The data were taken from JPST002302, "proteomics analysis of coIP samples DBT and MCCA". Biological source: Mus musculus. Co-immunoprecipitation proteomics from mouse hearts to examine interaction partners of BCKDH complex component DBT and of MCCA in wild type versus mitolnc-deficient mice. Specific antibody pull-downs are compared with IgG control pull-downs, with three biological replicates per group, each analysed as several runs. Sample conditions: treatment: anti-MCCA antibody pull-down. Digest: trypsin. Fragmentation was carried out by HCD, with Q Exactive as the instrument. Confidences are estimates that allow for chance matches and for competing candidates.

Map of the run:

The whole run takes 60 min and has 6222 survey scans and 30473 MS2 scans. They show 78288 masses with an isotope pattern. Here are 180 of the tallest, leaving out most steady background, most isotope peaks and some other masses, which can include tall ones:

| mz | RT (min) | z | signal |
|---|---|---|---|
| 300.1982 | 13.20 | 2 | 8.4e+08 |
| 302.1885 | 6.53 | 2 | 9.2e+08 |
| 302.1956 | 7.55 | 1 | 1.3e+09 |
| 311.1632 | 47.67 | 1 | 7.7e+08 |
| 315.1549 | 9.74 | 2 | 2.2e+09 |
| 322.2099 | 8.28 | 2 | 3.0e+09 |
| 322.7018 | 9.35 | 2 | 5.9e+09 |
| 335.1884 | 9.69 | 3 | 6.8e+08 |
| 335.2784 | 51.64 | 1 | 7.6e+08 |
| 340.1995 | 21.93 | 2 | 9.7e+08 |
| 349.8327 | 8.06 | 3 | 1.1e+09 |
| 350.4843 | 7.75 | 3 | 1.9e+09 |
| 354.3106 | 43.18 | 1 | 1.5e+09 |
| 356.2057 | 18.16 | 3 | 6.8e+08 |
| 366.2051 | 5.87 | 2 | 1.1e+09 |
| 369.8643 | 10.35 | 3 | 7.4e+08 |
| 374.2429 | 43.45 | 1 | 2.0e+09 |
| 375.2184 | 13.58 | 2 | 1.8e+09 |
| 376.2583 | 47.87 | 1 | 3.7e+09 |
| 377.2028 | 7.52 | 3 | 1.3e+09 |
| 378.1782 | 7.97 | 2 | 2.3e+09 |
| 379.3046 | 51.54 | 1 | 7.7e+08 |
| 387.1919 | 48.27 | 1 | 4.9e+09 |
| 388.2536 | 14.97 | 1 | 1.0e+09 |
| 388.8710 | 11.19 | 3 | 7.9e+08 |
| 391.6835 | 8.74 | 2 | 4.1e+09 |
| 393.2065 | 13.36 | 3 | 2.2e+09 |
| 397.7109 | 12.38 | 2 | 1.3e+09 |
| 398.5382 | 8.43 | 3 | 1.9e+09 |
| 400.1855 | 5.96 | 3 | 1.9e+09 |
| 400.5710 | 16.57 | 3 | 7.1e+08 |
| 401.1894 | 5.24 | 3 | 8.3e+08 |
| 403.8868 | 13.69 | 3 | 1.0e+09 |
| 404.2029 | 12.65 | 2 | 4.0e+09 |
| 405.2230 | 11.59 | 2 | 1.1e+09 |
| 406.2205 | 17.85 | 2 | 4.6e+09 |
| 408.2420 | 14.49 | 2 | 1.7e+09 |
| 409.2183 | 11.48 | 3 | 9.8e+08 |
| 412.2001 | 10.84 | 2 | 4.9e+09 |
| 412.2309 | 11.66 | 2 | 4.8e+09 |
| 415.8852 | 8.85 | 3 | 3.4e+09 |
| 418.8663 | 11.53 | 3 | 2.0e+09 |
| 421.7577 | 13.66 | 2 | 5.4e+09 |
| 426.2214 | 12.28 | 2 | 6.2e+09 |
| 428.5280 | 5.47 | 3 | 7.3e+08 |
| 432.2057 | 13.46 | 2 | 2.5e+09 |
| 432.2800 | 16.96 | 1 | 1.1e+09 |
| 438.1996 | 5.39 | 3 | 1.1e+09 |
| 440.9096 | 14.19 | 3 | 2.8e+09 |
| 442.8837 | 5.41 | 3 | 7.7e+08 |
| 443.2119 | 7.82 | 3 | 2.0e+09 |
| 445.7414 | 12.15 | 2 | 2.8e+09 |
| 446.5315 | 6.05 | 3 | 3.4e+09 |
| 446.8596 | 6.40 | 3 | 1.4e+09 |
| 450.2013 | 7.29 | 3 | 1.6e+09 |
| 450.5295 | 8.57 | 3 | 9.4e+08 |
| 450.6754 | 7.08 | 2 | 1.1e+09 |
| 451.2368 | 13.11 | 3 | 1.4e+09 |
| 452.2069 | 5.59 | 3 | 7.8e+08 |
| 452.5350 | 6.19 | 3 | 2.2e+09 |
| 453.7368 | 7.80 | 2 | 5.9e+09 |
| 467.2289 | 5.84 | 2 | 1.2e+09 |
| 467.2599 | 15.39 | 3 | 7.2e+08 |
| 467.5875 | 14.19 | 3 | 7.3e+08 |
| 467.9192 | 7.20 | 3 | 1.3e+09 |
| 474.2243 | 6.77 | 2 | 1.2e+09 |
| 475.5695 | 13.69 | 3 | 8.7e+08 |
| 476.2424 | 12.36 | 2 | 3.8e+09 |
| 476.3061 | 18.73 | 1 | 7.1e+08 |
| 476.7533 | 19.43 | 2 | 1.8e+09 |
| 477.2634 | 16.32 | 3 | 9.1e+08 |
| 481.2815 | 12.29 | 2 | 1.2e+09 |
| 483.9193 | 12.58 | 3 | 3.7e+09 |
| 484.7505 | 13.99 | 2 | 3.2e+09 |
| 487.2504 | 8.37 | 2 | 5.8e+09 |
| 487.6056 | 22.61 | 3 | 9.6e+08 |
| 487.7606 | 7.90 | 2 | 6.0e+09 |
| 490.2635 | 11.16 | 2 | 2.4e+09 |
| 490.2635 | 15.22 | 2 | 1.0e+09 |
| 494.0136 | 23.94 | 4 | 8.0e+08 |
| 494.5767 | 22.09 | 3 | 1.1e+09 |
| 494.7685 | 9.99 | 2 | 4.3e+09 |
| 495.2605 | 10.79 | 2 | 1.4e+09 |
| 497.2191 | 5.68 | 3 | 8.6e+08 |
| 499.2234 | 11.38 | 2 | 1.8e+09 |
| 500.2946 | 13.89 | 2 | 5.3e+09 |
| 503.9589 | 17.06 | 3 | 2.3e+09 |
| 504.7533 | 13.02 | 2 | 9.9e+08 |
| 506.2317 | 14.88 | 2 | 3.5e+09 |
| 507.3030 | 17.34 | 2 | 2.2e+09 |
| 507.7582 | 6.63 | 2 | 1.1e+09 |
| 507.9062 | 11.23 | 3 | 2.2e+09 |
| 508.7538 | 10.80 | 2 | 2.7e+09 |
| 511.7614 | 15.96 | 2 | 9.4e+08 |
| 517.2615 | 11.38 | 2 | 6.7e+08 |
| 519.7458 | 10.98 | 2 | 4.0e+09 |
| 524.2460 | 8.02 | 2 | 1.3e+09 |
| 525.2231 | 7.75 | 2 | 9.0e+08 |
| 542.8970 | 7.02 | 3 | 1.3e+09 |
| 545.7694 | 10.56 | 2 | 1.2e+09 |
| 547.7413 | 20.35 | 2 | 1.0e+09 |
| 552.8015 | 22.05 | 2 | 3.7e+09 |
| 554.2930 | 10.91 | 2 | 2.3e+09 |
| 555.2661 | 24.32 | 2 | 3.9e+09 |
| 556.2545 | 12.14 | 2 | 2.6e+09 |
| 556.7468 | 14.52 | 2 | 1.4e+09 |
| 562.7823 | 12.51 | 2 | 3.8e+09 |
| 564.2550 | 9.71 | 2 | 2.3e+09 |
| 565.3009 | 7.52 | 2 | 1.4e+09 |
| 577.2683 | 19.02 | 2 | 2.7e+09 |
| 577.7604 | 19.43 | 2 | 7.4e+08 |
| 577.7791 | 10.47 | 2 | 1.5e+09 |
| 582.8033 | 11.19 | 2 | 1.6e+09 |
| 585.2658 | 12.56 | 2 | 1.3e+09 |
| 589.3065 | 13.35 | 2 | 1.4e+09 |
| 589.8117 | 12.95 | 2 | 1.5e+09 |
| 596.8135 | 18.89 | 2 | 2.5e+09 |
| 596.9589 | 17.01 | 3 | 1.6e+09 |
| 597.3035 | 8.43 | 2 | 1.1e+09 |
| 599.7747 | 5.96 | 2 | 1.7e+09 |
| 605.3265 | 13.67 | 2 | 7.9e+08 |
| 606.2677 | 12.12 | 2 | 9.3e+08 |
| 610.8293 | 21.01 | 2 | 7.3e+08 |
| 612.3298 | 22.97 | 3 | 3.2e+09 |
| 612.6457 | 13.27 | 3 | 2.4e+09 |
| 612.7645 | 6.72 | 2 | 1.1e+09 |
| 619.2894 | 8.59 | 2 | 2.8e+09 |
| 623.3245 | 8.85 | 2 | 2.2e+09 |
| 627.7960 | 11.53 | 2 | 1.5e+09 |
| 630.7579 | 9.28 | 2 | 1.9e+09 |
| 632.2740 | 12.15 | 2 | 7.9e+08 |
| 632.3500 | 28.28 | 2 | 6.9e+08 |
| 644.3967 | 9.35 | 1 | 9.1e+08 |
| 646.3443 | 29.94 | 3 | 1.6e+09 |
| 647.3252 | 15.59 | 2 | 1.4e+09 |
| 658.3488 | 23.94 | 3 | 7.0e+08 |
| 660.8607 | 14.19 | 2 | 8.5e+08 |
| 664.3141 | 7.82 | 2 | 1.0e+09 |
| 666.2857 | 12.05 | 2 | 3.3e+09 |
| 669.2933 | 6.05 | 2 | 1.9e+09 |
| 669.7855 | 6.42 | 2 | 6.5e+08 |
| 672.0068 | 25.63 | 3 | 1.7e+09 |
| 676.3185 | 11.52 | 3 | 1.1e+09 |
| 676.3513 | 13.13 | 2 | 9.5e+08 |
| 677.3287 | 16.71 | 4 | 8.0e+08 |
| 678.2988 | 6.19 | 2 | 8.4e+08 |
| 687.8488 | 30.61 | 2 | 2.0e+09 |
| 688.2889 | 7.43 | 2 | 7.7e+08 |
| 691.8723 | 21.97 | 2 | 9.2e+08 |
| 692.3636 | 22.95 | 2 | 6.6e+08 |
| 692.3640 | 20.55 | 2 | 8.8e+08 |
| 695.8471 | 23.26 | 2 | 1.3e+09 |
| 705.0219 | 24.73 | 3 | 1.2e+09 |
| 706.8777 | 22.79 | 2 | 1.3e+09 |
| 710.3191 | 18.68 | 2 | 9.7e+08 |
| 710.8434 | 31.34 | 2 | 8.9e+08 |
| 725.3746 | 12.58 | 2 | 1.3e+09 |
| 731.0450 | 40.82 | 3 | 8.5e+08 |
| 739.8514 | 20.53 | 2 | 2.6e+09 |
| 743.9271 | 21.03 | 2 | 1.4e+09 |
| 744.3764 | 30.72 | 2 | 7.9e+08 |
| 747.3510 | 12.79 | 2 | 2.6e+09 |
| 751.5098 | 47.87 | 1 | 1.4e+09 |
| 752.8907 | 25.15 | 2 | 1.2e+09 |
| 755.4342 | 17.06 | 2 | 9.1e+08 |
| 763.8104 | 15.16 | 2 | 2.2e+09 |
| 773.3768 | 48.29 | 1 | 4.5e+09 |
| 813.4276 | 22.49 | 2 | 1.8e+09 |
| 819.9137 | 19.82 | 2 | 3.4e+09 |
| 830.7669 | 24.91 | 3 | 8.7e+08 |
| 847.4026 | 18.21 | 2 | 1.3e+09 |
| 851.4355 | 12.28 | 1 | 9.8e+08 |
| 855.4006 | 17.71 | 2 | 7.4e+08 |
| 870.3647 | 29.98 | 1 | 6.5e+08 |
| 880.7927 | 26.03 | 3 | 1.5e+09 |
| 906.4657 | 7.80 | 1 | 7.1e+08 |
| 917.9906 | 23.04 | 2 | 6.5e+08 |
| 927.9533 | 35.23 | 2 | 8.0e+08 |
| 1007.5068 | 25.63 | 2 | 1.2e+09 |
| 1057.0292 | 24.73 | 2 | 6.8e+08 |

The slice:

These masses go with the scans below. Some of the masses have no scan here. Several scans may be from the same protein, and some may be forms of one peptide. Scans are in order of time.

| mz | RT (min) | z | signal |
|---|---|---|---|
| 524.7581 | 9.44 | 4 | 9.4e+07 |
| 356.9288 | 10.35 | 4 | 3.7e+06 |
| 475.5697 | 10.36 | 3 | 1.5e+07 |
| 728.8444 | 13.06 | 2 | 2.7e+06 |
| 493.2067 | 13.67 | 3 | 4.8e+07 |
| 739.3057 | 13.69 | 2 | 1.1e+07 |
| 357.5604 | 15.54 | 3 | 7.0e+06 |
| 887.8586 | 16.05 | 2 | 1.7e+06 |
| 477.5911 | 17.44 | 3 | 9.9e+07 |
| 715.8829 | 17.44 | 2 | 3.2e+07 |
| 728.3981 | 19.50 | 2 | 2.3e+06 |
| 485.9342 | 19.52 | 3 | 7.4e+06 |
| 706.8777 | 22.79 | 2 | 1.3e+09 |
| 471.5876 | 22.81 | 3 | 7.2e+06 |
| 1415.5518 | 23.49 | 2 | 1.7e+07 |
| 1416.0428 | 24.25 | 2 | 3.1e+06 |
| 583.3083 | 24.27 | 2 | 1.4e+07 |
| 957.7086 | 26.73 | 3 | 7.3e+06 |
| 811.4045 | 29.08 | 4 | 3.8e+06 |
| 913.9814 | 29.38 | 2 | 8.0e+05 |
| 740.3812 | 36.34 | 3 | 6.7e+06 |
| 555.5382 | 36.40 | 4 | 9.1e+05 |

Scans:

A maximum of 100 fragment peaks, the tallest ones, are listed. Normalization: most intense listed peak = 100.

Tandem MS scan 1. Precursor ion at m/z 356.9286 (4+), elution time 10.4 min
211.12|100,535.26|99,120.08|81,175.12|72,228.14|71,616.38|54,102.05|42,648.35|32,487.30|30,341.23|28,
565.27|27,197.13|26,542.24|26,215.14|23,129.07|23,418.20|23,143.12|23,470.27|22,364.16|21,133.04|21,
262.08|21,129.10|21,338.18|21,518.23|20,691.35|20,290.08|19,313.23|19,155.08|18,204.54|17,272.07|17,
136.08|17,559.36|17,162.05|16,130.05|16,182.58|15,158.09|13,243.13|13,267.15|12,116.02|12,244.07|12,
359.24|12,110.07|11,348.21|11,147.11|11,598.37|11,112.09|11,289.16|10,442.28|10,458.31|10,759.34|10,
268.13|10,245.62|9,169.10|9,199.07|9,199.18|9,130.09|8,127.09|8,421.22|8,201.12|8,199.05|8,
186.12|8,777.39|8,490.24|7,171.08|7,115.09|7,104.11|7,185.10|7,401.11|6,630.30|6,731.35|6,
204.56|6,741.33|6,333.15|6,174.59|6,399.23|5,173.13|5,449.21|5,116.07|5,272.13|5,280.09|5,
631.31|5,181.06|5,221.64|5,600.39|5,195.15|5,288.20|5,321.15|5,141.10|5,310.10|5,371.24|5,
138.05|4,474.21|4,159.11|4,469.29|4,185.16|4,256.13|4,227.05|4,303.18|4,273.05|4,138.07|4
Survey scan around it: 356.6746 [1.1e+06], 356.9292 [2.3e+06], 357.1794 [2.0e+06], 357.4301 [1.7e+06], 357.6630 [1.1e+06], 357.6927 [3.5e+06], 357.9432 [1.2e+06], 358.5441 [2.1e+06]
Peak labels:
- 211.12: b2-NH3
- 535.26: y4-H2O
- 175.12: y1
- 228.14: b2
- 102.05: immonium E
- 648.35: y5-H2O
- 341.23: b3
- 470.27: b4
- 133.04: immonium C(cam)
- 338.18: y2
- 313.23: a3
- 136.08: immonium Y
- 158.09: y1-NH3
- 112.09: immonium R-NH3
- 442.28: a4
- 759.34: b6
- 268.13: y4-H2O++
- 421.22: y3-H2O
- 777.39: y6-H2O
- 630.30: b5
- 731.35: a6
- 741.33: b6-H2O
- 399.23: RLE internal
- 321.15: y2-NH3
Candidate: ARLEC(+57.02)EINTYR
How sure: 0.99

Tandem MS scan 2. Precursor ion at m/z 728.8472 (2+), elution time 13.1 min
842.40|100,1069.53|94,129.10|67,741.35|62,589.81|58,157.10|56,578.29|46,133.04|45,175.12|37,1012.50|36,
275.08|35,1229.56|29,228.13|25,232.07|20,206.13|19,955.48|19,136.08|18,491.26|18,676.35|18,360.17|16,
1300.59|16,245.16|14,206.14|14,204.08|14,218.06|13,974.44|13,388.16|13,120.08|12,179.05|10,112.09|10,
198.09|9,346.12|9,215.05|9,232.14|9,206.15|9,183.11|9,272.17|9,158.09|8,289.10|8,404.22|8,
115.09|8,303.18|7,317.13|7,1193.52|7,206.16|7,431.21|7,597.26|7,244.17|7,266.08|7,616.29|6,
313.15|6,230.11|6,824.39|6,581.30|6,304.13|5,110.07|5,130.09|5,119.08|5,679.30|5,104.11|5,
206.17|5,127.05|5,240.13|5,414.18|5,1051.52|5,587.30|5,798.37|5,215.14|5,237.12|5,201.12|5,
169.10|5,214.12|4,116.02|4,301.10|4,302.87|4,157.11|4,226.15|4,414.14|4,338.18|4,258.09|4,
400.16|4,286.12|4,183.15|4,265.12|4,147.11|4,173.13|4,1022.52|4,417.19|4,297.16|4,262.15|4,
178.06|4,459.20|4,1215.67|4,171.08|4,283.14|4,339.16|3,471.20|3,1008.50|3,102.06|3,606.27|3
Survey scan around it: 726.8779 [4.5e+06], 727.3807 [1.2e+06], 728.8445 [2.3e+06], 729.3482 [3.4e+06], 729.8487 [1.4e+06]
Peak labels:
- 842.40: y8
- 1069.53: y11
- 129.10: a2
- 741.35: y7
- 157.10: b2
- 578.29: y6
- 133.04: immonium C(cam)
- 175.12: y1
- 1012.50: y10
- 275.08: C(+57.02)GG internal
- 1229.56: y12
- 228.13: b3
- 232.07: AC(+57.02) internal
- 955.48: y9
- 136.08: immonium Y
- 491.26: y5
- 360.17: a4
- 1300.59: y13
- 204.08: AC(+57.02)-CO internal
- 218.06: C(+57.02)G internal
- 388.16: b4
- 112.09: immonium R-NH3
- 346.12: AC(+57.02)GG internal
- 232.14: y2
- 158.09: y1-NH3
- 289.10: AC(+57.02)G internal
- 404.22: y4
- 303.18: y3
- 230.11: TAG internal
- 824.39: y8-H2O
- 1051.52: y11-H2O
- 215.14: LT internal
- 237.12: TY-CO internal
- 157.11: y1-H2O
- 265.12: TY internal
- 606.27: y12-H2O++
Candidate: GVAC(+57.02)GGLTYSSTAGR
How sure: 0.99

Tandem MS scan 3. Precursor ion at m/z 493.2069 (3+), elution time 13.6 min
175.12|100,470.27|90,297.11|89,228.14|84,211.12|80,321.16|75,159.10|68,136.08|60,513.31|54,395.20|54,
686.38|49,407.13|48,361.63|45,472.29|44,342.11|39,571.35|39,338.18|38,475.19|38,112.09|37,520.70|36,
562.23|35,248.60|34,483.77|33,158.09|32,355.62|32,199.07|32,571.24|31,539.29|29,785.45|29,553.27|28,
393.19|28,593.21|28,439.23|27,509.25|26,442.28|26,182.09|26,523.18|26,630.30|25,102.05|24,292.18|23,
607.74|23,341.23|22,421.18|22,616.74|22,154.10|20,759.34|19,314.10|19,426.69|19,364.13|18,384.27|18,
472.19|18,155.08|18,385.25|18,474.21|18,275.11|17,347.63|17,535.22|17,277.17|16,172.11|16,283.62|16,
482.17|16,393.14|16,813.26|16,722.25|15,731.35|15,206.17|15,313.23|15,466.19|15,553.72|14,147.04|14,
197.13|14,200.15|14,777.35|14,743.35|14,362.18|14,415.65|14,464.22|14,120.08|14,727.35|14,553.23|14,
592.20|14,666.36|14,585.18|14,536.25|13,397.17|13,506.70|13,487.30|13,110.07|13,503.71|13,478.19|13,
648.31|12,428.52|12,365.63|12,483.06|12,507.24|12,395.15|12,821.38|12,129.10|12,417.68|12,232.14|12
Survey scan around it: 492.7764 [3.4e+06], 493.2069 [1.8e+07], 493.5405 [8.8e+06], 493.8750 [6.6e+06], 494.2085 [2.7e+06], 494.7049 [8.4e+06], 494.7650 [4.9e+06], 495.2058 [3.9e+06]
Compared with scan 1, this peptide measures about 52.91 Da heavier. The peaks in common include that scan's b2, b3, y1 and y2. Moved by the same mass: that scan's b4 to 523.18.
Peak labels:
- 175.12: y1
- 228.14: b2
- 211.12: b2-NH3
- 321.16: y2-NH3
- 136.08: immonium Y
- 342.11: b5++
- 338.18: y2
- 112.09: immonium R-NH3
- 158.09: y1-NH3
- 553.27: y4
- 439.23: y3
- 523.18: b4
- 102.05: immonium E
- 341.23: b3
- 313.23: a3
- 200.15: a2
- 666.36: y5
- 536.25: y4-NH3
Candidate: ARLEC(+57.02)EINTYR plus an iron(III) ion in place of three protons (+52.911 Da), site not determined
How sure: 0.90

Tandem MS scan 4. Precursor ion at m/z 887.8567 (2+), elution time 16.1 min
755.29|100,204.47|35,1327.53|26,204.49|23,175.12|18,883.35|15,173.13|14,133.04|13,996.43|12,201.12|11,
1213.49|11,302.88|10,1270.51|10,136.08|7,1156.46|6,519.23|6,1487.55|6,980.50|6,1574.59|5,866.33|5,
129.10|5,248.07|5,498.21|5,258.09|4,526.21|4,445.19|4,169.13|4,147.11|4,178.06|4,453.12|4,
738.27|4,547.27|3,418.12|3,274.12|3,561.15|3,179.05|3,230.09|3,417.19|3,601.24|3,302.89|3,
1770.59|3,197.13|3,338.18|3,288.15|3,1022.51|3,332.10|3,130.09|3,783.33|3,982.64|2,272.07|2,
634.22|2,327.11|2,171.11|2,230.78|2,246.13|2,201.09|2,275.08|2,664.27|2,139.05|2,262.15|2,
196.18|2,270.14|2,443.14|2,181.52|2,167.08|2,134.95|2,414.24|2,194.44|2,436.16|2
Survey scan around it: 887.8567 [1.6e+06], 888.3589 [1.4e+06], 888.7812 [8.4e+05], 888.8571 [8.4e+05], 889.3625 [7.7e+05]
Peak labels:
- 755.29: y5
- 1327.53: y11
- 175.12: y1
- 883.35: y6
- 173.13: a2
- 133.04: immonium C(cam)
- 996.43: y7
- 201.12: b2
- 1213.49: y9
- 1270.51: y10
- 136.08: immonium Y
- 1156.46: y8
- 1487.55: y12
- 1574.59: y13
- 866.33: y6-NH3
- 248.07: SC(+57.02) internal
- 498.21: y3
- 258.09: PC(+57.02) internal
- 738.27: y5-NH3
- 418.12: PC(+57.02)C(+57.02) internal
- 274.12: C(+57.02)L internal
- 230.09: PC(+57.02)-CO internal
- 601.24: b7-H2O
- 338.18: y2
- 288.15: b3
- 332.10: C(+57.02)GGG internal
- 246.13: C(+57.02)L-CO internal
- 275.08: C(+57.02)GG internal
- 664.27: y11++
- 270.14: b3-H2O
Candidate: SLSC(+57.02)GGGC(+57.02)LQPC(+57.02)C(+57.02)YR
How sure: 0.99

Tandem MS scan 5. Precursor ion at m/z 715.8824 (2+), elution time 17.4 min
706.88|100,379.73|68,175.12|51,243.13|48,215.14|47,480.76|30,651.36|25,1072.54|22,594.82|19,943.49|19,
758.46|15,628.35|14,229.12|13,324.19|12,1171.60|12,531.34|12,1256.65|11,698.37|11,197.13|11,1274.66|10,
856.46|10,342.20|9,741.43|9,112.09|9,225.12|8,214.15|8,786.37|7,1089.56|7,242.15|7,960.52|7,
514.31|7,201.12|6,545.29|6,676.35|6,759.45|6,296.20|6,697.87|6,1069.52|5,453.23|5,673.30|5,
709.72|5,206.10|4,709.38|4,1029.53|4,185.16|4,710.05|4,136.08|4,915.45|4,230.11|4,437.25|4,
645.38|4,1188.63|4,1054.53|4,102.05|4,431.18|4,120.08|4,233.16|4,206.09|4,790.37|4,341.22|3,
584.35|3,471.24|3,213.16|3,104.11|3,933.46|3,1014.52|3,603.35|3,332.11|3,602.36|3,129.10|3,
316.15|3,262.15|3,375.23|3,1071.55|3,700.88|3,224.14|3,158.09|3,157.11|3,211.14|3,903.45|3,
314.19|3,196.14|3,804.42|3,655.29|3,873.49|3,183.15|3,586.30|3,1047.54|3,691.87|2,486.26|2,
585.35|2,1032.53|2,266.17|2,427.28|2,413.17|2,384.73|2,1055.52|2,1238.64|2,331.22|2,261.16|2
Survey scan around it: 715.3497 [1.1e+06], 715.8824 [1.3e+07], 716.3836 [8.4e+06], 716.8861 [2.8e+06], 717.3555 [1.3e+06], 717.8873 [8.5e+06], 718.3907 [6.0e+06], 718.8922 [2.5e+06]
Peak labels:
- 706.88: precursor-H2O++
- 379.73: y6++
- 175.12: y1
- 243.13: b2
- 215.14: a2
- 480.76: y8++
- 651.36: y11++
- 1072.54: y9-NH3
- 594.82: y10++
- 943.49: y8-NH3
- 758.46: y6
- 628.35: y5-NH3
- 229.12: VE internal
- 324.19: b3-H2O
- 1171.60: y10-NH3
- 531.34: y4
- 1256.65: b11
- 856.46: y7-NH3
- 342.20: b3
- 741.43: y6-NH3
- 112.09: immonium R-NH3
- 225.12: b2-H2O
- 1089.56: y9
- 960.52: y8
- 514.31: y4-NH3
- 201.12: SL internal
- 545.29: y9++
- 453.23: b4-H2O
- 673.30: b6
- 185.16: LV-CO internal
- 437.25: y7++
- 645.38: y5
- 1188.63: y10
- 102.05: a1
- 431.18: VESD internal
- 471.24: b4
- 213.16: LV internal
- 332.11: ESD internal
- 316.15: VES internal
- 1071.55: y9-H2O
- 158.09: y1-NH3
- 157.11: y1-H2O
- 314.19: y2-NH3
- 655.29: b6-H2O
- 873.49: y7
- 586.30: y10-NH3++
- 427.28: y3-NH3
- 1238.64: b11-H2O
- 331.22: y2
Candidate: Q(+0.98)LVESDINSLRR
How sure: 0.99

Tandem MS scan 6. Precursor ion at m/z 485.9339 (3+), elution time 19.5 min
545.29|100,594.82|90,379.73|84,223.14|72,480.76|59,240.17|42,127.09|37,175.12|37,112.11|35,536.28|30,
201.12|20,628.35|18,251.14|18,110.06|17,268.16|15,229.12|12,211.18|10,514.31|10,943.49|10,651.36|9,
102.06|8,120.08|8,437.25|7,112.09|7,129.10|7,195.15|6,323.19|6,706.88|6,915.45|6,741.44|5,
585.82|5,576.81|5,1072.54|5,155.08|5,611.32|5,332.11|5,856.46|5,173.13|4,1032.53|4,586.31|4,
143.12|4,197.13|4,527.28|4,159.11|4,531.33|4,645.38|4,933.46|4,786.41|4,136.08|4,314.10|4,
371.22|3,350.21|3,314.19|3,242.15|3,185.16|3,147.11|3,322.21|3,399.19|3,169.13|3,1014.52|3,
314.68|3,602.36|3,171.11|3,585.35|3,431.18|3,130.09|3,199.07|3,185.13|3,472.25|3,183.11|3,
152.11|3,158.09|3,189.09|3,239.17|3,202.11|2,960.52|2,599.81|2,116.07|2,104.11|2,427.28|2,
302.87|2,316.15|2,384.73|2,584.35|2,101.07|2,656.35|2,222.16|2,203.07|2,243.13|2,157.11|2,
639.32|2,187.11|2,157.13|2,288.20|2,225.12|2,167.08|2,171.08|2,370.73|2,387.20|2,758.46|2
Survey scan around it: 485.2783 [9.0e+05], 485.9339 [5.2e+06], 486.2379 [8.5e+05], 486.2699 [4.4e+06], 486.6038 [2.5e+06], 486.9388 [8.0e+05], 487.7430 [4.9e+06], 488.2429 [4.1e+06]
Relative to scan 5, this peptide measures about 25.03 Da heavier. The peaks in common include that scan's y6, y6++, y7++, y8, y8++, y9++, y10++ and y11++. Moved by the same mass: that scan's b2 to 268.16.
Peak labels:
- 545.29: y9++
- 594.82: y10++
- 379.73: y6++
- 480.76: y8++
- 240.17: a2
- 127.09: a1
- 175.12: y1
- 536.28: y9-H2O++
- 201.12: SL internal
- 628.35: y5-NH3
- 251.14: b2-NH3
- 268.16: b2
- 229.12: VE internal
- 514.31: y4-NH3
- 943.49: y8-NH3
- 651.36: y11++
- 102.06: immonium E
- 437.25: y7++
- 112.09: immonium R-NH3
- 323.19: y5++
- 741.44: y6-NH3
- 585.82: y10-H2O++
- 1072.54: y9-NH3
- 155.08: b1
- 332.11: ESD internal
- 856.46: y7-NH3
- 173.13: SL-CO internal
- 586.31: y10-NH3++
- 531.33: y4
- 645.38: y5
- 314.10: ESD-H2O internal
- 371.22: y6-NH3++
- 350.21: b3-NH3
- 314.19: y2-NH3
- 314.68: y5-NH3++
- 431.18: VESD internal
- 472.25: y8-NH3++
- 183.11: SL-H2O internal
- 158.09: y1-NH3
- 960.52: y8
- 427.28: y3-NH3
- 316.15: VES internal
- 101.07: immonium Q
- 203.07: SD internal
- 157.11: y1-H2O
- 370.73: y6-H2O++
- 758.46: y6
Candidate: (+26.02)-QLVESDINSLRR
How sure: 0.85
Alternative assignments: anything else (0.15)

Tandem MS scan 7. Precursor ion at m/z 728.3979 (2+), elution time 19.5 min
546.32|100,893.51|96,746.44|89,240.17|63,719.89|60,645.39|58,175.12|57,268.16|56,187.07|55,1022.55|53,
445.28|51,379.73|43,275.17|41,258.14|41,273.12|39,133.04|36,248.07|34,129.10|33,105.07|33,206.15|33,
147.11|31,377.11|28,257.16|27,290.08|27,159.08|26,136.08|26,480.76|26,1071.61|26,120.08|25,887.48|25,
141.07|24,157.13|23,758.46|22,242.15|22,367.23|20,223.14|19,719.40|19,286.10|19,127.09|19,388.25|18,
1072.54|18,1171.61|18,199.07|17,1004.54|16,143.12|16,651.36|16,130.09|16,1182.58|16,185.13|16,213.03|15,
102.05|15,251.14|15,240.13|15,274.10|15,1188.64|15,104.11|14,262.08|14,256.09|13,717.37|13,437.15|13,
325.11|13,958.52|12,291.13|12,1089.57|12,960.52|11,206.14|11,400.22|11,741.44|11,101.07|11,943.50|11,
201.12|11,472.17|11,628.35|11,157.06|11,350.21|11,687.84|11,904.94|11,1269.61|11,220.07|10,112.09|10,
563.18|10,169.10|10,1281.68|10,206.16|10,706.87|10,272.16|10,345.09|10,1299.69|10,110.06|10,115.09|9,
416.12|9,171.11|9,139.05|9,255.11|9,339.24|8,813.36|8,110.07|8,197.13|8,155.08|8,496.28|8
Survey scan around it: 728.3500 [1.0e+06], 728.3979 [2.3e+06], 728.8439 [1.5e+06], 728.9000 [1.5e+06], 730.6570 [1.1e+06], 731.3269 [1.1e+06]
Same neutral mass as scan 6, in a different charge state and at about the same time. Recurring here: scan 6's b1, b2, y1, y6, y6++, y8, y8++ and y11++.
Peak labels:
- 240.17: a2
- 719.89: precursor-NH3++
- 175.12: y1
- 268.16: b2
- 379.73: y6++
- 480.76: y8++
- 758.46: y6
- 367.23: b3
- 719.40: precursor-H2O++
- 127.09: a1
- 1072.54: y9-NH3
- 1171.61: y10-NH3
- 651.36: y11++
- 102.05: immonium E
- 251.14: b2-NH3
- 1188.64: y10
- 1089.57: y9
- 960.52: y8
- 741.44: y6-NH3
- 101.07: immonium Q
- 943.50: y8-NH3
- 628.35: y5-NH3
- 350.21: b3-NH3
- 112.09: immonium R-NH3
- 1281.68: b11
- 339.24: a3
- 155.08: b1
- 496.28: b4
Candidate: (+26.02)-QLVESDINSLRR
How sure: 0.90

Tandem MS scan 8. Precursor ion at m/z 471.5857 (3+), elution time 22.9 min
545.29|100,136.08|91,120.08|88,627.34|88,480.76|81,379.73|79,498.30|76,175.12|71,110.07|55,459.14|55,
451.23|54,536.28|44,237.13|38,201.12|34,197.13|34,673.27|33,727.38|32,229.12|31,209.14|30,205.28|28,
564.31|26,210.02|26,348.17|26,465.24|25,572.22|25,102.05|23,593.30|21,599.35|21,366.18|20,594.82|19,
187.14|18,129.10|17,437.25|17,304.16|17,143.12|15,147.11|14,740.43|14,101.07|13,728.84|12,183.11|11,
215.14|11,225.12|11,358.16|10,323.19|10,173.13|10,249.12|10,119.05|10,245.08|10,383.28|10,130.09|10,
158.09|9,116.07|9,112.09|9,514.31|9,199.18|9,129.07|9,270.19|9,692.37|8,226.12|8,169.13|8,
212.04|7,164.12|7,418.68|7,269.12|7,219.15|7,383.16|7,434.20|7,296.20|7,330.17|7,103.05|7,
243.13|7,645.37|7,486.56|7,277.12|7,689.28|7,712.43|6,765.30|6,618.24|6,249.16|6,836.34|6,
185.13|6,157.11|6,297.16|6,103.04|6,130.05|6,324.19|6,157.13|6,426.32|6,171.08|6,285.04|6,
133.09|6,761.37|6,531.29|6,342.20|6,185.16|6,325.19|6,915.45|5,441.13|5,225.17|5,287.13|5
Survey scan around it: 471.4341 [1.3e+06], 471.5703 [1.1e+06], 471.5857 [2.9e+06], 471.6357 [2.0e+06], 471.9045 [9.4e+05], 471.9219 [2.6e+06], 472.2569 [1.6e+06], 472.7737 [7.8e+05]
Against scan 5, the neutral mass is about 18.01 Da lighter. Shared peaks include that scan's y1, y5, y6++, y7++, y8++, y9++ and y10++. Moved by the same mass: scan 5's b2 to 225.12, b3 to 324.19.
Peak labels:
- 545.29: y9++
- 480.76: y8++
- 379.73: y6++
- 175.12: y1
- 536.28: y9-H2O++
- 197.13: a2
- 102.05: immonium E
- 594.82: y10++
- 437.25: y7++
- 101.07: immonium Q
- 225.12: b2
- 323.19: y5++
- 158.09: y1-NH3
- 112.09: immonium R-NH3
- 514.31: y4-NH3
- 296.20: a3
- 645.37: y5
- 157.11: y1-H2O
- 324.19: b3
- 342.20: LVE internal
Candidate: (-17.03)-QLVESDINSLRR
How sure: 0.99

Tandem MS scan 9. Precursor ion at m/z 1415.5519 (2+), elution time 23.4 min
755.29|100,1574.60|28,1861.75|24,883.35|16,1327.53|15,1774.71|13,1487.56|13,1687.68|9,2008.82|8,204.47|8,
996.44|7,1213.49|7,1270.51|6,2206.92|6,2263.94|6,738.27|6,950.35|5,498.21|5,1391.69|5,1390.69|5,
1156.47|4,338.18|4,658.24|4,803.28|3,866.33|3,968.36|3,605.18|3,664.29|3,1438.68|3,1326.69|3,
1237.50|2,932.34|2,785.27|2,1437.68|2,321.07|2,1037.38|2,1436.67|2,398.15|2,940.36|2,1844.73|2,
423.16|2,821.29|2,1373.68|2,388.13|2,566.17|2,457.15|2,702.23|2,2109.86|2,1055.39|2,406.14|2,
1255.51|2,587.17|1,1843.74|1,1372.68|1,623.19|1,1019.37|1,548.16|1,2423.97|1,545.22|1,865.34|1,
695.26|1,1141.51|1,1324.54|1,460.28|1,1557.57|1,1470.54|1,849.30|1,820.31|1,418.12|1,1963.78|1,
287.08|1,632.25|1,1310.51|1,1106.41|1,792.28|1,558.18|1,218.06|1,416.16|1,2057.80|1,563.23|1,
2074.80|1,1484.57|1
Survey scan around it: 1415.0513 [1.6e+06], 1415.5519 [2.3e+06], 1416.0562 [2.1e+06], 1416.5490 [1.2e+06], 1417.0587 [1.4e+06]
Peak labels:
- 755.29: y5
- 1574.60: y13
- 1861.75: y16
- 883.35: y6
- 1327.53: y11
- 1774.71: y15
- 1487.56: y12
- 1687.68: y14
- 2008.82: y17
- 996.44: y7
- 1213.49: y9
- 1270.51: y10
- 2206.92: y19
- 2263.94: y20
- 738.27: y5-NH3
- 950.35: b9-H2O
- 498.21: y3
- 1156.47: y8
- 338.18: y2
- 658.24: y4
- 803.28: b8-H2O
- 866.33: y6-NH3
- 968.36: b9
- 605.18: b6-H2O
- 1237.50: b12-H2O
- 321.07: C(+57.02)C(+57.02) internal
- 1037.38: b10-H2O
- 940.36: a9
- 1844.73: y16-NH3
- 821.29: b8
- 388.13: b4-H2O
- 566.17: b5
- 702.23: b7-H2O
- 2109.86: y18
- 1055.39: b10
- 406.14: b4
- 1255.51: b12
- 1843.74: y16-H2O
- 623.19: b6
- 548.16: b5-H2O
- 2423.97: y21
- 1324.54: b13-H2O
- 1557.57: y13-NH3
- 1470.54: y12-NH3
- 418.12: PC(+57.02)C(+57.02) internal
- 1310.51: y11-NH3
- 218.06: C(+57.02)G internal
- 416.16: C(+57.02)GPT internal
- 2074.80: b20
Candidate: TGSC(+57.02)C(+57.02)GPTFSSLSC(+57.02)GGGC(+57.02)LQPC(+57.02)C(+57.02)YR isolated at M+1
How sure: 0.99

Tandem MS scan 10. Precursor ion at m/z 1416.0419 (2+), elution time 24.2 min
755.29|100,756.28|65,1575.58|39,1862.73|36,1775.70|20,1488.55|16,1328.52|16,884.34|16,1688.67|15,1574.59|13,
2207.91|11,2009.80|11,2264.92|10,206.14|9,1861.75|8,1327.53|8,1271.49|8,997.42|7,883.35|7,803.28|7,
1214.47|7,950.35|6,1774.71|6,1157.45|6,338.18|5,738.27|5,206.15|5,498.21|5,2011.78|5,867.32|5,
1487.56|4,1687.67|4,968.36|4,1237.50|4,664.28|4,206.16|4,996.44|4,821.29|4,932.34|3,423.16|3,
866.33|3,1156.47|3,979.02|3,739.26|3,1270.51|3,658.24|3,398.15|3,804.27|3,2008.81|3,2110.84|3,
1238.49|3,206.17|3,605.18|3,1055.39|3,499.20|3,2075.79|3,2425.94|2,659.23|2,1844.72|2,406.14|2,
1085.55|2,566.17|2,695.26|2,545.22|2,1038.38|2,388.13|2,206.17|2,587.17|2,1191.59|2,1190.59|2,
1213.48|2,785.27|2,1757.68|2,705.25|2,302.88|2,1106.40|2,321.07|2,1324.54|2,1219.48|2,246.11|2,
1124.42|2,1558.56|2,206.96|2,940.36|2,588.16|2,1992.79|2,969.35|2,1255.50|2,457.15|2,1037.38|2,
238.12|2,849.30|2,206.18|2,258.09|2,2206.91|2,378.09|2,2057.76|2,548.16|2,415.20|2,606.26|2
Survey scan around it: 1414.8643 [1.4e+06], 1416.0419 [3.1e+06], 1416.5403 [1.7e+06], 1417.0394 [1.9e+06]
Peak labels:
- 755.29: y5
- 1575.58: y13
- 1862.73: y16
- 1775.70: y15
- 1488.55: y12
- 1328.52: y11
- 884.34: y6
- 1688.67: y14
- 2207.91: y19
- 2009.80: y17
- 2264.92: y20
- 1271.49: y10
- 997.42: y7
- 803.28: b8-H2O
- 1214.47: y9
- 950.35: b9-H2O
- 1157.45: y8
- 338.18: y2
- 738.27: y5-NH3
- 498.21: y3
- 867.32: y6-NH3
- 968.36: b9
- 1237.50: b12-H2O
- 821.29: b8
- 658.24: y4
- 2110.84: y18
- 605.18: b6-H2O
- 1055.39: b10
- 2075.79: b20
- 1844.72: y16-H2O
- 406.14: b4
- 566.17: b5
- 1038.38: b10-H2O M+1
- 388.13: b4-H2O
- 1757.68: y15-H2O
- 321.07: C(+57.02)C(+57.02) internal
- 1324.54: b13-H2O
- 246.11: b3
- 1124.42: b11-H2O
- 1558.56: y13-NH3
- 940.36: a9
- 1255.50: b12
- 1037.38: b10-H2O
- 258.09: PC(+57.02) internal
- 378.09: C(+57.02)C(+57.02)G internal
- 2057.76: b20-H2O
- 548.16: b5-H2O
Candidate: TGSC(+57.02)C(+57.02)GPTFSSLSC(+57.02)GGGC(+57.02)LQ(+0.98)PC(+57.02)C(+57.02)YR isolated at M+1
How sure: 0.90

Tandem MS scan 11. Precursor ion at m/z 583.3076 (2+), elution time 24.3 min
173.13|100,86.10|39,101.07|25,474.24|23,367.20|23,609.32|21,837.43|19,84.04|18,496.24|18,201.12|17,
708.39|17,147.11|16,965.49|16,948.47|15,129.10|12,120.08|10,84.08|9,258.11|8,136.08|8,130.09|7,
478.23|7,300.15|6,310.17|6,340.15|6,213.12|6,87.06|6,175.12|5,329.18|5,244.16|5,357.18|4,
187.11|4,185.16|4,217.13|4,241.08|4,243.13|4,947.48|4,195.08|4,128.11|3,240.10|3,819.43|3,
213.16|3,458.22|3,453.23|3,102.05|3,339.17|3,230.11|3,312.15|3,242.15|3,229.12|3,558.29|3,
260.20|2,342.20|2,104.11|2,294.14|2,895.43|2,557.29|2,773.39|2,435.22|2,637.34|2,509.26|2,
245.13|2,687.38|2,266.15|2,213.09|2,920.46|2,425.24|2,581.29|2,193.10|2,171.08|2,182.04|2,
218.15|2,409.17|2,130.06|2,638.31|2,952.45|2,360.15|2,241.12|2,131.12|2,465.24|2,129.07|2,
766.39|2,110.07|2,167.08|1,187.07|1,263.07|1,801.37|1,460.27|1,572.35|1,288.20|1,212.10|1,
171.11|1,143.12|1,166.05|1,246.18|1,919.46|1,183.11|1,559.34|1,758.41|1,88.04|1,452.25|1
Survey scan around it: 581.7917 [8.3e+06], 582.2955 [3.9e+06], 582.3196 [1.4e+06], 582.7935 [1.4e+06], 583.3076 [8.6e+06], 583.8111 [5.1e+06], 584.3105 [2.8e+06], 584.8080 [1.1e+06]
Peak labels:
- 173.13: a2
- 86.10: immonium L/I
- 101.07: immonium Q
- 474.24: y8-H2O++
- 367.20: y3
- 609.32: y5
- 837.43: y7
- 84.04: immonium E-H2O
- 496.24: y4
- 201.12: b2
- 708.39: y6
- 147.11: y1
- 965.49: y8
- 948.47: y8-NH3
- 129.10: y1-H2O
- 84.08: immonium K-NH3
- 258.11: QE internal
- 136.08: immonium Y
- 130.09: y1-NH3
- 478.23: y4-H2O
- 300.15: LEG internal
- 310.17: y2
- 329.18: b3
- 357.18: QEV internal
- 185.16: VL-CO internal
- 243.13: LE internal
- 947.48: y8-H2O
- 240.10: QE-H2O internal
- 819.43: y7-H2O
- 213.16: VL internal
- 458.22: b4
- 102.05: immonium E
- 339.17: QEV-H2O internal
- 230.11: QE-CO internal
- 312.15: b3-NH3
- 242.15: LQ internal
- 229.12: EV internal
- 342.20: EVL internal
- 557.29: b5
- 187.07: EG internal
- 183.11: b2-H2O
Candidate: SLQEVLEGYK
How sure: 0.99

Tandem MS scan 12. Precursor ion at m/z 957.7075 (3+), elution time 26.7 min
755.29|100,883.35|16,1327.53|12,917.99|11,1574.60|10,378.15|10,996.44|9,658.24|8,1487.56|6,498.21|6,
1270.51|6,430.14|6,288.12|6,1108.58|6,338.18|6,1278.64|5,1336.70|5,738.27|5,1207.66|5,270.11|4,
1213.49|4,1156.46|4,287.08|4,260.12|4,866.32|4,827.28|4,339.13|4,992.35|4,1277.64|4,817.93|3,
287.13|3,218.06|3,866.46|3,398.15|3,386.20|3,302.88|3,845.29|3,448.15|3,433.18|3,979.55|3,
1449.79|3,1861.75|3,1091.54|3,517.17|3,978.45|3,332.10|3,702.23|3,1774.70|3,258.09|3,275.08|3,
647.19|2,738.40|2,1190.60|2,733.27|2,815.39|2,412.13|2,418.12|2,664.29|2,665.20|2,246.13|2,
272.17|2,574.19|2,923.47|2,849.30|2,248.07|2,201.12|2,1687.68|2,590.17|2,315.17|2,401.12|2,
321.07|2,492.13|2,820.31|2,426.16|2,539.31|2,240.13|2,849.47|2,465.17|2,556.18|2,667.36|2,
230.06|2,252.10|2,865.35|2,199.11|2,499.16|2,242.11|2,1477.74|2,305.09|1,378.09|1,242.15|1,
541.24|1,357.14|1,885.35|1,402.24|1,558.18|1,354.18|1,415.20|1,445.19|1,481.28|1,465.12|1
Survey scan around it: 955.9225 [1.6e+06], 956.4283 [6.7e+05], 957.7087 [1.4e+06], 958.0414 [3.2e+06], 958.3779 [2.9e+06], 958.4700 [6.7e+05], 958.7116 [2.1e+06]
Relative to scan 4, this peptide measures about 1096.40 Da heavier. The peaks in common include scan 4's y6, y7, y8, y9, y10, y11, y12 and y13.
Peak labels:
- 755.29: y5
- 883.35: y6
- 1327.53: y11
- 1574.60: y13
- 378.15: y5++
- 996.44: y7
- 658.24: y4
- 1487.56: y12
- 498.21: y3
- 1270.51: y10
- 430.14: b4-H2O
- 288.12: b3
- 338.18: y2
- 738.27: y5-NH3
- 270.11: b3-H2O
- 1213.49: y9
- 1156.46: y8
- 287.08: GSC(+57.02)-H2O internal
- 260.12: a3
- 866.32: y6-NH3
- 992.35: b9-H2O
- 218.06: C(+57.02)G internal
- 845.29: b8-H2O
- 448.15: b4
- 1861.75: y16
- 332.10: C(+57.02)GGG internal
- 1774.70: y15
- 258.09: PC(+57.02) internal
- 275.08: C(+57.02)GG internal
- 647.19: b6-H2O
- 418.12: PC(+57.02)C(+57.02) internal
- 665.20: b6
- 248.07: SC(+57.02) internal
- 201.12: SL internal
- 1687.68: y14
- 590.17: b5-H2O
- 321.07: C(+57.02)C(+57.02) internal
- 230.06: SC(+57.02)-H2O internal
- 199.11: PT internal
- 305.09: GSC(+57.02) internal
- 378.09: C(+57.02)C(+57.02)G internal
- 242.15: LQ internal
- 465.12: GSC(+57.02)C(+57.02) internal
Candidate: (+42.01)-TGSC(+57.02)C(+57.02)GPTFSSLSC(+57.02)GGGC(+57.02)LQPC(+57.02)C(+57.02)YR
How sure: 0.99

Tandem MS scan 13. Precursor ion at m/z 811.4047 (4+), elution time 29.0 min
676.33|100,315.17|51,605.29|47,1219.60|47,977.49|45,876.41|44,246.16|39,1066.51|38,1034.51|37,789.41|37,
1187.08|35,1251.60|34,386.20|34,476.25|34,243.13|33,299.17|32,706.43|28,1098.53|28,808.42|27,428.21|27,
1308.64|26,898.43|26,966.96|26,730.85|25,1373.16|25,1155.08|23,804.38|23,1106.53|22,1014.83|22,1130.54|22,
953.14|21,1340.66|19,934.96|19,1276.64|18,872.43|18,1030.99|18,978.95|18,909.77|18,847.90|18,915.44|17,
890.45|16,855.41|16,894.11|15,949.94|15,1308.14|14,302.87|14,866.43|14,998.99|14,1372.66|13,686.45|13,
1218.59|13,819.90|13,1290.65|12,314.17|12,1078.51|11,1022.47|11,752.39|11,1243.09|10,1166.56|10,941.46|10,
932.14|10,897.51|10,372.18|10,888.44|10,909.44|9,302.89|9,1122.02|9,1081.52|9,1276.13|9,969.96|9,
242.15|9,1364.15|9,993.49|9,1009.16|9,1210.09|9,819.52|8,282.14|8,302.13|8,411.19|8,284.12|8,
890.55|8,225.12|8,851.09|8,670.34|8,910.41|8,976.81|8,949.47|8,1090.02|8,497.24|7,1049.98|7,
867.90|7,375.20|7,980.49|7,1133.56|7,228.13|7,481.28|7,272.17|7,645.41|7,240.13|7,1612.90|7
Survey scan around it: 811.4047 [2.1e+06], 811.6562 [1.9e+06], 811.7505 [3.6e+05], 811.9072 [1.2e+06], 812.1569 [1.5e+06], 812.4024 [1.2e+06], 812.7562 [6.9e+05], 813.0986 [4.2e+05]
Peak labels:
- 676.33: y6
- 315.17: b3
- 605.29: y5
- 1219.60: y22-CH4SO++
- 977.49: y9
- 246.16: y2
- 1066.51: y19++
- 1034.51: y19-CH4SO++
- 789.41: y7
- 1187.08: y21++
- 1251.60: y22++
- 386.20: b4
- 476.25: y4
- 243.13: LE internal
- 299.17: NAL internal
- 1098.53: y20-CH4SO++
- 428.21: NALE internal
- 1308.64: y23++ M+1
- 898.43: y16++
- 966.96: y17++
- 1373.16: y24++ M+1
- 1155.08: y21-CH4SO++
- 1106.53: y10
- 1014.83: y27+++
- 1130.54: y20++
- 953.14: y25+++
- 1340.66: y24-CH4SO++
- 934.96: y17-CH4SO++
- 1276.64: y23-CH4SO++ M+1
- 872.43: y23+++
- 1030.99: y18++
- 915.44: y24+++
- 890.45: y8
- 1308.14: y23++
- 866.43: y16-CH4SO++
- 998.99: y18-CH4SO++
- 1372.66: y24++
- 1218.59: b22-H2O++
- 1290.65: y12
- 314.17: ALE internal
- 1022.47: y18-NH3++
- 1243.09: y22-NH3++
- 372.18: EIE internal
- 1122.02: y20-NH3++
- 1276.13: y23-CH4SO++
- 242.15: LQ internal
- 1364.15: y24-NH3++
- 302.13: AET internal
- 284.12: AET-H2O internal
- 225.12: LE-H2O internal
- 976.81: y26+++
- 375.20: y3
- 1133.56: b20++
- 481.28: b5-H2O
Candidate: TVNALEIELQAQHSM(+15.99)RDALESTLAETEAR
How sure: 0.99

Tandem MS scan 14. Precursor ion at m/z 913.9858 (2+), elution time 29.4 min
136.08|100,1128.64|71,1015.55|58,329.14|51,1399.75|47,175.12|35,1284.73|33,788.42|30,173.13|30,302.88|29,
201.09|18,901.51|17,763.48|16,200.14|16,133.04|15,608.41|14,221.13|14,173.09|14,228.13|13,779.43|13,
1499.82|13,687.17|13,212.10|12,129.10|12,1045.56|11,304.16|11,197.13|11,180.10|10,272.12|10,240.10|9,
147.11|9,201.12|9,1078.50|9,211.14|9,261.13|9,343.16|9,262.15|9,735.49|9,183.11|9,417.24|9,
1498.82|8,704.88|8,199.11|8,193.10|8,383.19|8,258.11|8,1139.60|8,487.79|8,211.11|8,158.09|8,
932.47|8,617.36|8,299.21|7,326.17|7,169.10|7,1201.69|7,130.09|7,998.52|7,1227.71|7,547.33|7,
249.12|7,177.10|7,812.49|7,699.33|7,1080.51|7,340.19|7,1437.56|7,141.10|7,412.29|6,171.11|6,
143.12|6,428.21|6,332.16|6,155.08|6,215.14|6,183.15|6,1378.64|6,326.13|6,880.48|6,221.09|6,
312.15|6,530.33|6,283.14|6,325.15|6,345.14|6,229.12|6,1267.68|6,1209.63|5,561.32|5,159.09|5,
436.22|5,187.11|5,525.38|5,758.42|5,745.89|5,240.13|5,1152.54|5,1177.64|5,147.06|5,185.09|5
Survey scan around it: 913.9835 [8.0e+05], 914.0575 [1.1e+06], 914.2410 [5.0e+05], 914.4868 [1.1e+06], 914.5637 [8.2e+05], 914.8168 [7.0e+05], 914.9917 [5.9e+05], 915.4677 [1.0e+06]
Peak labels:
- 1128.64: y10
- 1015.55: y9
- 329.14: b3
- 1399.75: y13
- 175.12: y1
- 1284.73: y12
- 788.42: y7
- 201.09: b2
- 901.51: y8
- 173.09: a2
- 1499.82: y14 M+1
- 304.16: y2
- 272.12: VDG internal
- 343.16: QVD internal
- 417.24: y3
- 1498.82: y14
- 158.09: y1-NH3
- 617.36: y5
- 998.52: y9-NH3
- 1227.71: y11
- 699.33: b7
- 428.21: b4
- 530.33: y4
Candidate: AEQVDGVINLGNSLIER
How sure: 0.99
Source protein: Spectrin alpha chain, erythrocytic 1 (Spta1, P08032)

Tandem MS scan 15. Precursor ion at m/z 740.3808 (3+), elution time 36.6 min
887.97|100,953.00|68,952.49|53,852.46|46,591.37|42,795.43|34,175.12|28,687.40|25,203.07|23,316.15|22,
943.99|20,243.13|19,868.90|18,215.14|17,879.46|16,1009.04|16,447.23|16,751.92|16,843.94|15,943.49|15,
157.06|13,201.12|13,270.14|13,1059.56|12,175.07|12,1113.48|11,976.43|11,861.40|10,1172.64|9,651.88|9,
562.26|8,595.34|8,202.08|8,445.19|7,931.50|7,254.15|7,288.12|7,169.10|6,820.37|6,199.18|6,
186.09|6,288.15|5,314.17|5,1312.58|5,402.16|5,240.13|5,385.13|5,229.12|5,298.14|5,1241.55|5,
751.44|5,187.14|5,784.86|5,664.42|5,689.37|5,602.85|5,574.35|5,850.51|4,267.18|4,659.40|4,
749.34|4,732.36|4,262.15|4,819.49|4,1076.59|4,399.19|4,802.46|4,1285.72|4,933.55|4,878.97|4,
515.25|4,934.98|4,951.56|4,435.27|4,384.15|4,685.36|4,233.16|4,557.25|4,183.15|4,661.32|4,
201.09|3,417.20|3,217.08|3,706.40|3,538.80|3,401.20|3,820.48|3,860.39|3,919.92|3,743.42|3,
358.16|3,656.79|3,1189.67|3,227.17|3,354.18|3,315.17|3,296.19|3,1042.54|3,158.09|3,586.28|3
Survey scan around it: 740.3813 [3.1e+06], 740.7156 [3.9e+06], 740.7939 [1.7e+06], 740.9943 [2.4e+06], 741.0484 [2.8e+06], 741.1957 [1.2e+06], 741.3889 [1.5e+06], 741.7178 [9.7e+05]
Peak labels:
- 887.97: y15++
- 953.00: y16++ M+1
- 952.49: y16++
- 852.46: y14++
- 591.37: y4
- 795.43: y13++
- 175.12: y1
- 687.40: y11++
- 203.07: b2
- 316.15: b3
- 943.99: y16-NH3++
- 243.13: LE internal
- 215.14: LE-CO internal
- 879.46: y15-NH3++
- 1009.04: y17++
- 751.92: y12++
- 843.94: y14-NH3++
- 943.49: y16-H2O++
- 201.12: DL-CO internal
- 1059.56: y8-NH3
- 175.07: a2
- 1172.64: y9-NH3
- 651.88: y10++
- 595.34: y9++
- 202.08: NS internal
- 445.19: b4
- 931.50: y7-NH3
- 288.12: SEA internal
- 199.18: LI-CO internal
- 186.09: AN internal
- 288.15: a3
- 314.17: LEA internal
- 402.16: EANS internal
- 229.12: DL internal
- 298.14: b3-H2O
- 689.37: y5-NH3
- 574.35: y4-NH3
- 1076.59: y8
- 802.46: y6-NH3
- 1285.72: y10-NH3
- 878.97: y15-H2O++
- 201.09: EA internal
- 417.20: a4
- 217.08: SE internal
- 706.40: y5
- 538.80: y8++
- 401.20: SEAL internal
- 358.16: DLE internal
- 1189.67: y9
- 227.17: LI internal
- 296.19: y4++
- 158.09: y1-NH3
Candidate: SDLEANSEALIQEIDFLRR
How sure: 0.99

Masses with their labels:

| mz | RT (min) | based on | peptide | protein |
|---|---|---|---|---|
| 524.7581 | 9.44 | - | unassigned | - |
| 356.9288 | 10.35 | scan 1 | ARLEC(+57.02)EINTYR | - |
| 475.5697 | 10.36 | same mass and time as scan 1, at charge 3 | ARLEC(+57.02)EINTYR | - |
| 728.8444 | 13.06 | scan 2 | GVAC(+57.02)GGLTYSSTAGR | - |
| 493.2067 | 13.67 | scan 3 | ARLEC(+57.02)EINTYR, carrying an iron(III) ion in place of three protons (+52.911 Da) at an undetermined site | - |
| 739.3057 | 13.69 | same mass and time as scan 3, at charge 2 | ARLEC(+57.02)EINTYR plus an iron(III) ion in place of three protons (+52.911 Da), site not determined | - |
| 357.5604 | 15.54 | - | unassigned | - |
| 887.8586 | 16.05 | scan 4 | SLSC(+57.02)GGGC(+57.02)LQPC(+57.02)C(+57.02)YR | - |
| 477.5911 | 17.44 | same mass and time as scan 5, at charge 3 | Q(+0.98)LVESDINSLRR | - |
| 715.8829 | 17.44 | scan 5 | Q(+0.98)LVESDINSLRR | - |
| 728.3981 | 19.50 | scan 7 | (+26.02)-QLVESDINSLRR | - |
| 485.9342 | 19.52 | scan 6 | (+26.02)-QLVESDINSLRR | - |
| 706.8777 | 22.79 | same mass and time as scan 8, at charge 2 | (-17.03)-QLVESDINSLRR | - |
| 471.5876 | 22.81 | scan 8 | (-17.03)-QLVESDINSLRR | - |
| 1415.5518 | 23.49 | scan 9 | TGSC(+57.02)C(+57.02)GPTFSSLSC(+57.02)GGGC(+57.02)LQPC(+57.02)C(+57.02)YR isolated at M+1 | - |
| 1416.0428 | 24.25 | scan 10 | TGSC(+57.02)C(+57.02)GPTFSSLSC(+57.02)GGGC(+57.02)LQ(+0.98)PC(+57.02)C(+57.02)YR isolated at M+1 | - |
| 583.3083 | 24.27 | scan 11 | SLQEVLEGYK | - |
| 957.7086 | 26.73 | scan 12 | (+42.01)-TGSC(+57.02)C(+57.02)GPTFSSLSC(+57.02)GGGC(+57.02)LQPC(+57.02)C(+57.02)YR | - |
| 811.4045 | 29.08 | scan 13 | TVNALEIELQAQHSM(+15.99)RDALESTLAETEAR | - |
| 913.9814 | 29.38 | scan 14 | AEQVDGVINLGNSLIER | Spta1 |
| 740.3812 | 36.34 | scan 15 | SDLEANSEALIQEIDFLRR | - |
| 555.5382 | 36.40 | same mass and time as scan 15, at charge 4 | SDLEANSEALIQEIDFLRR | - |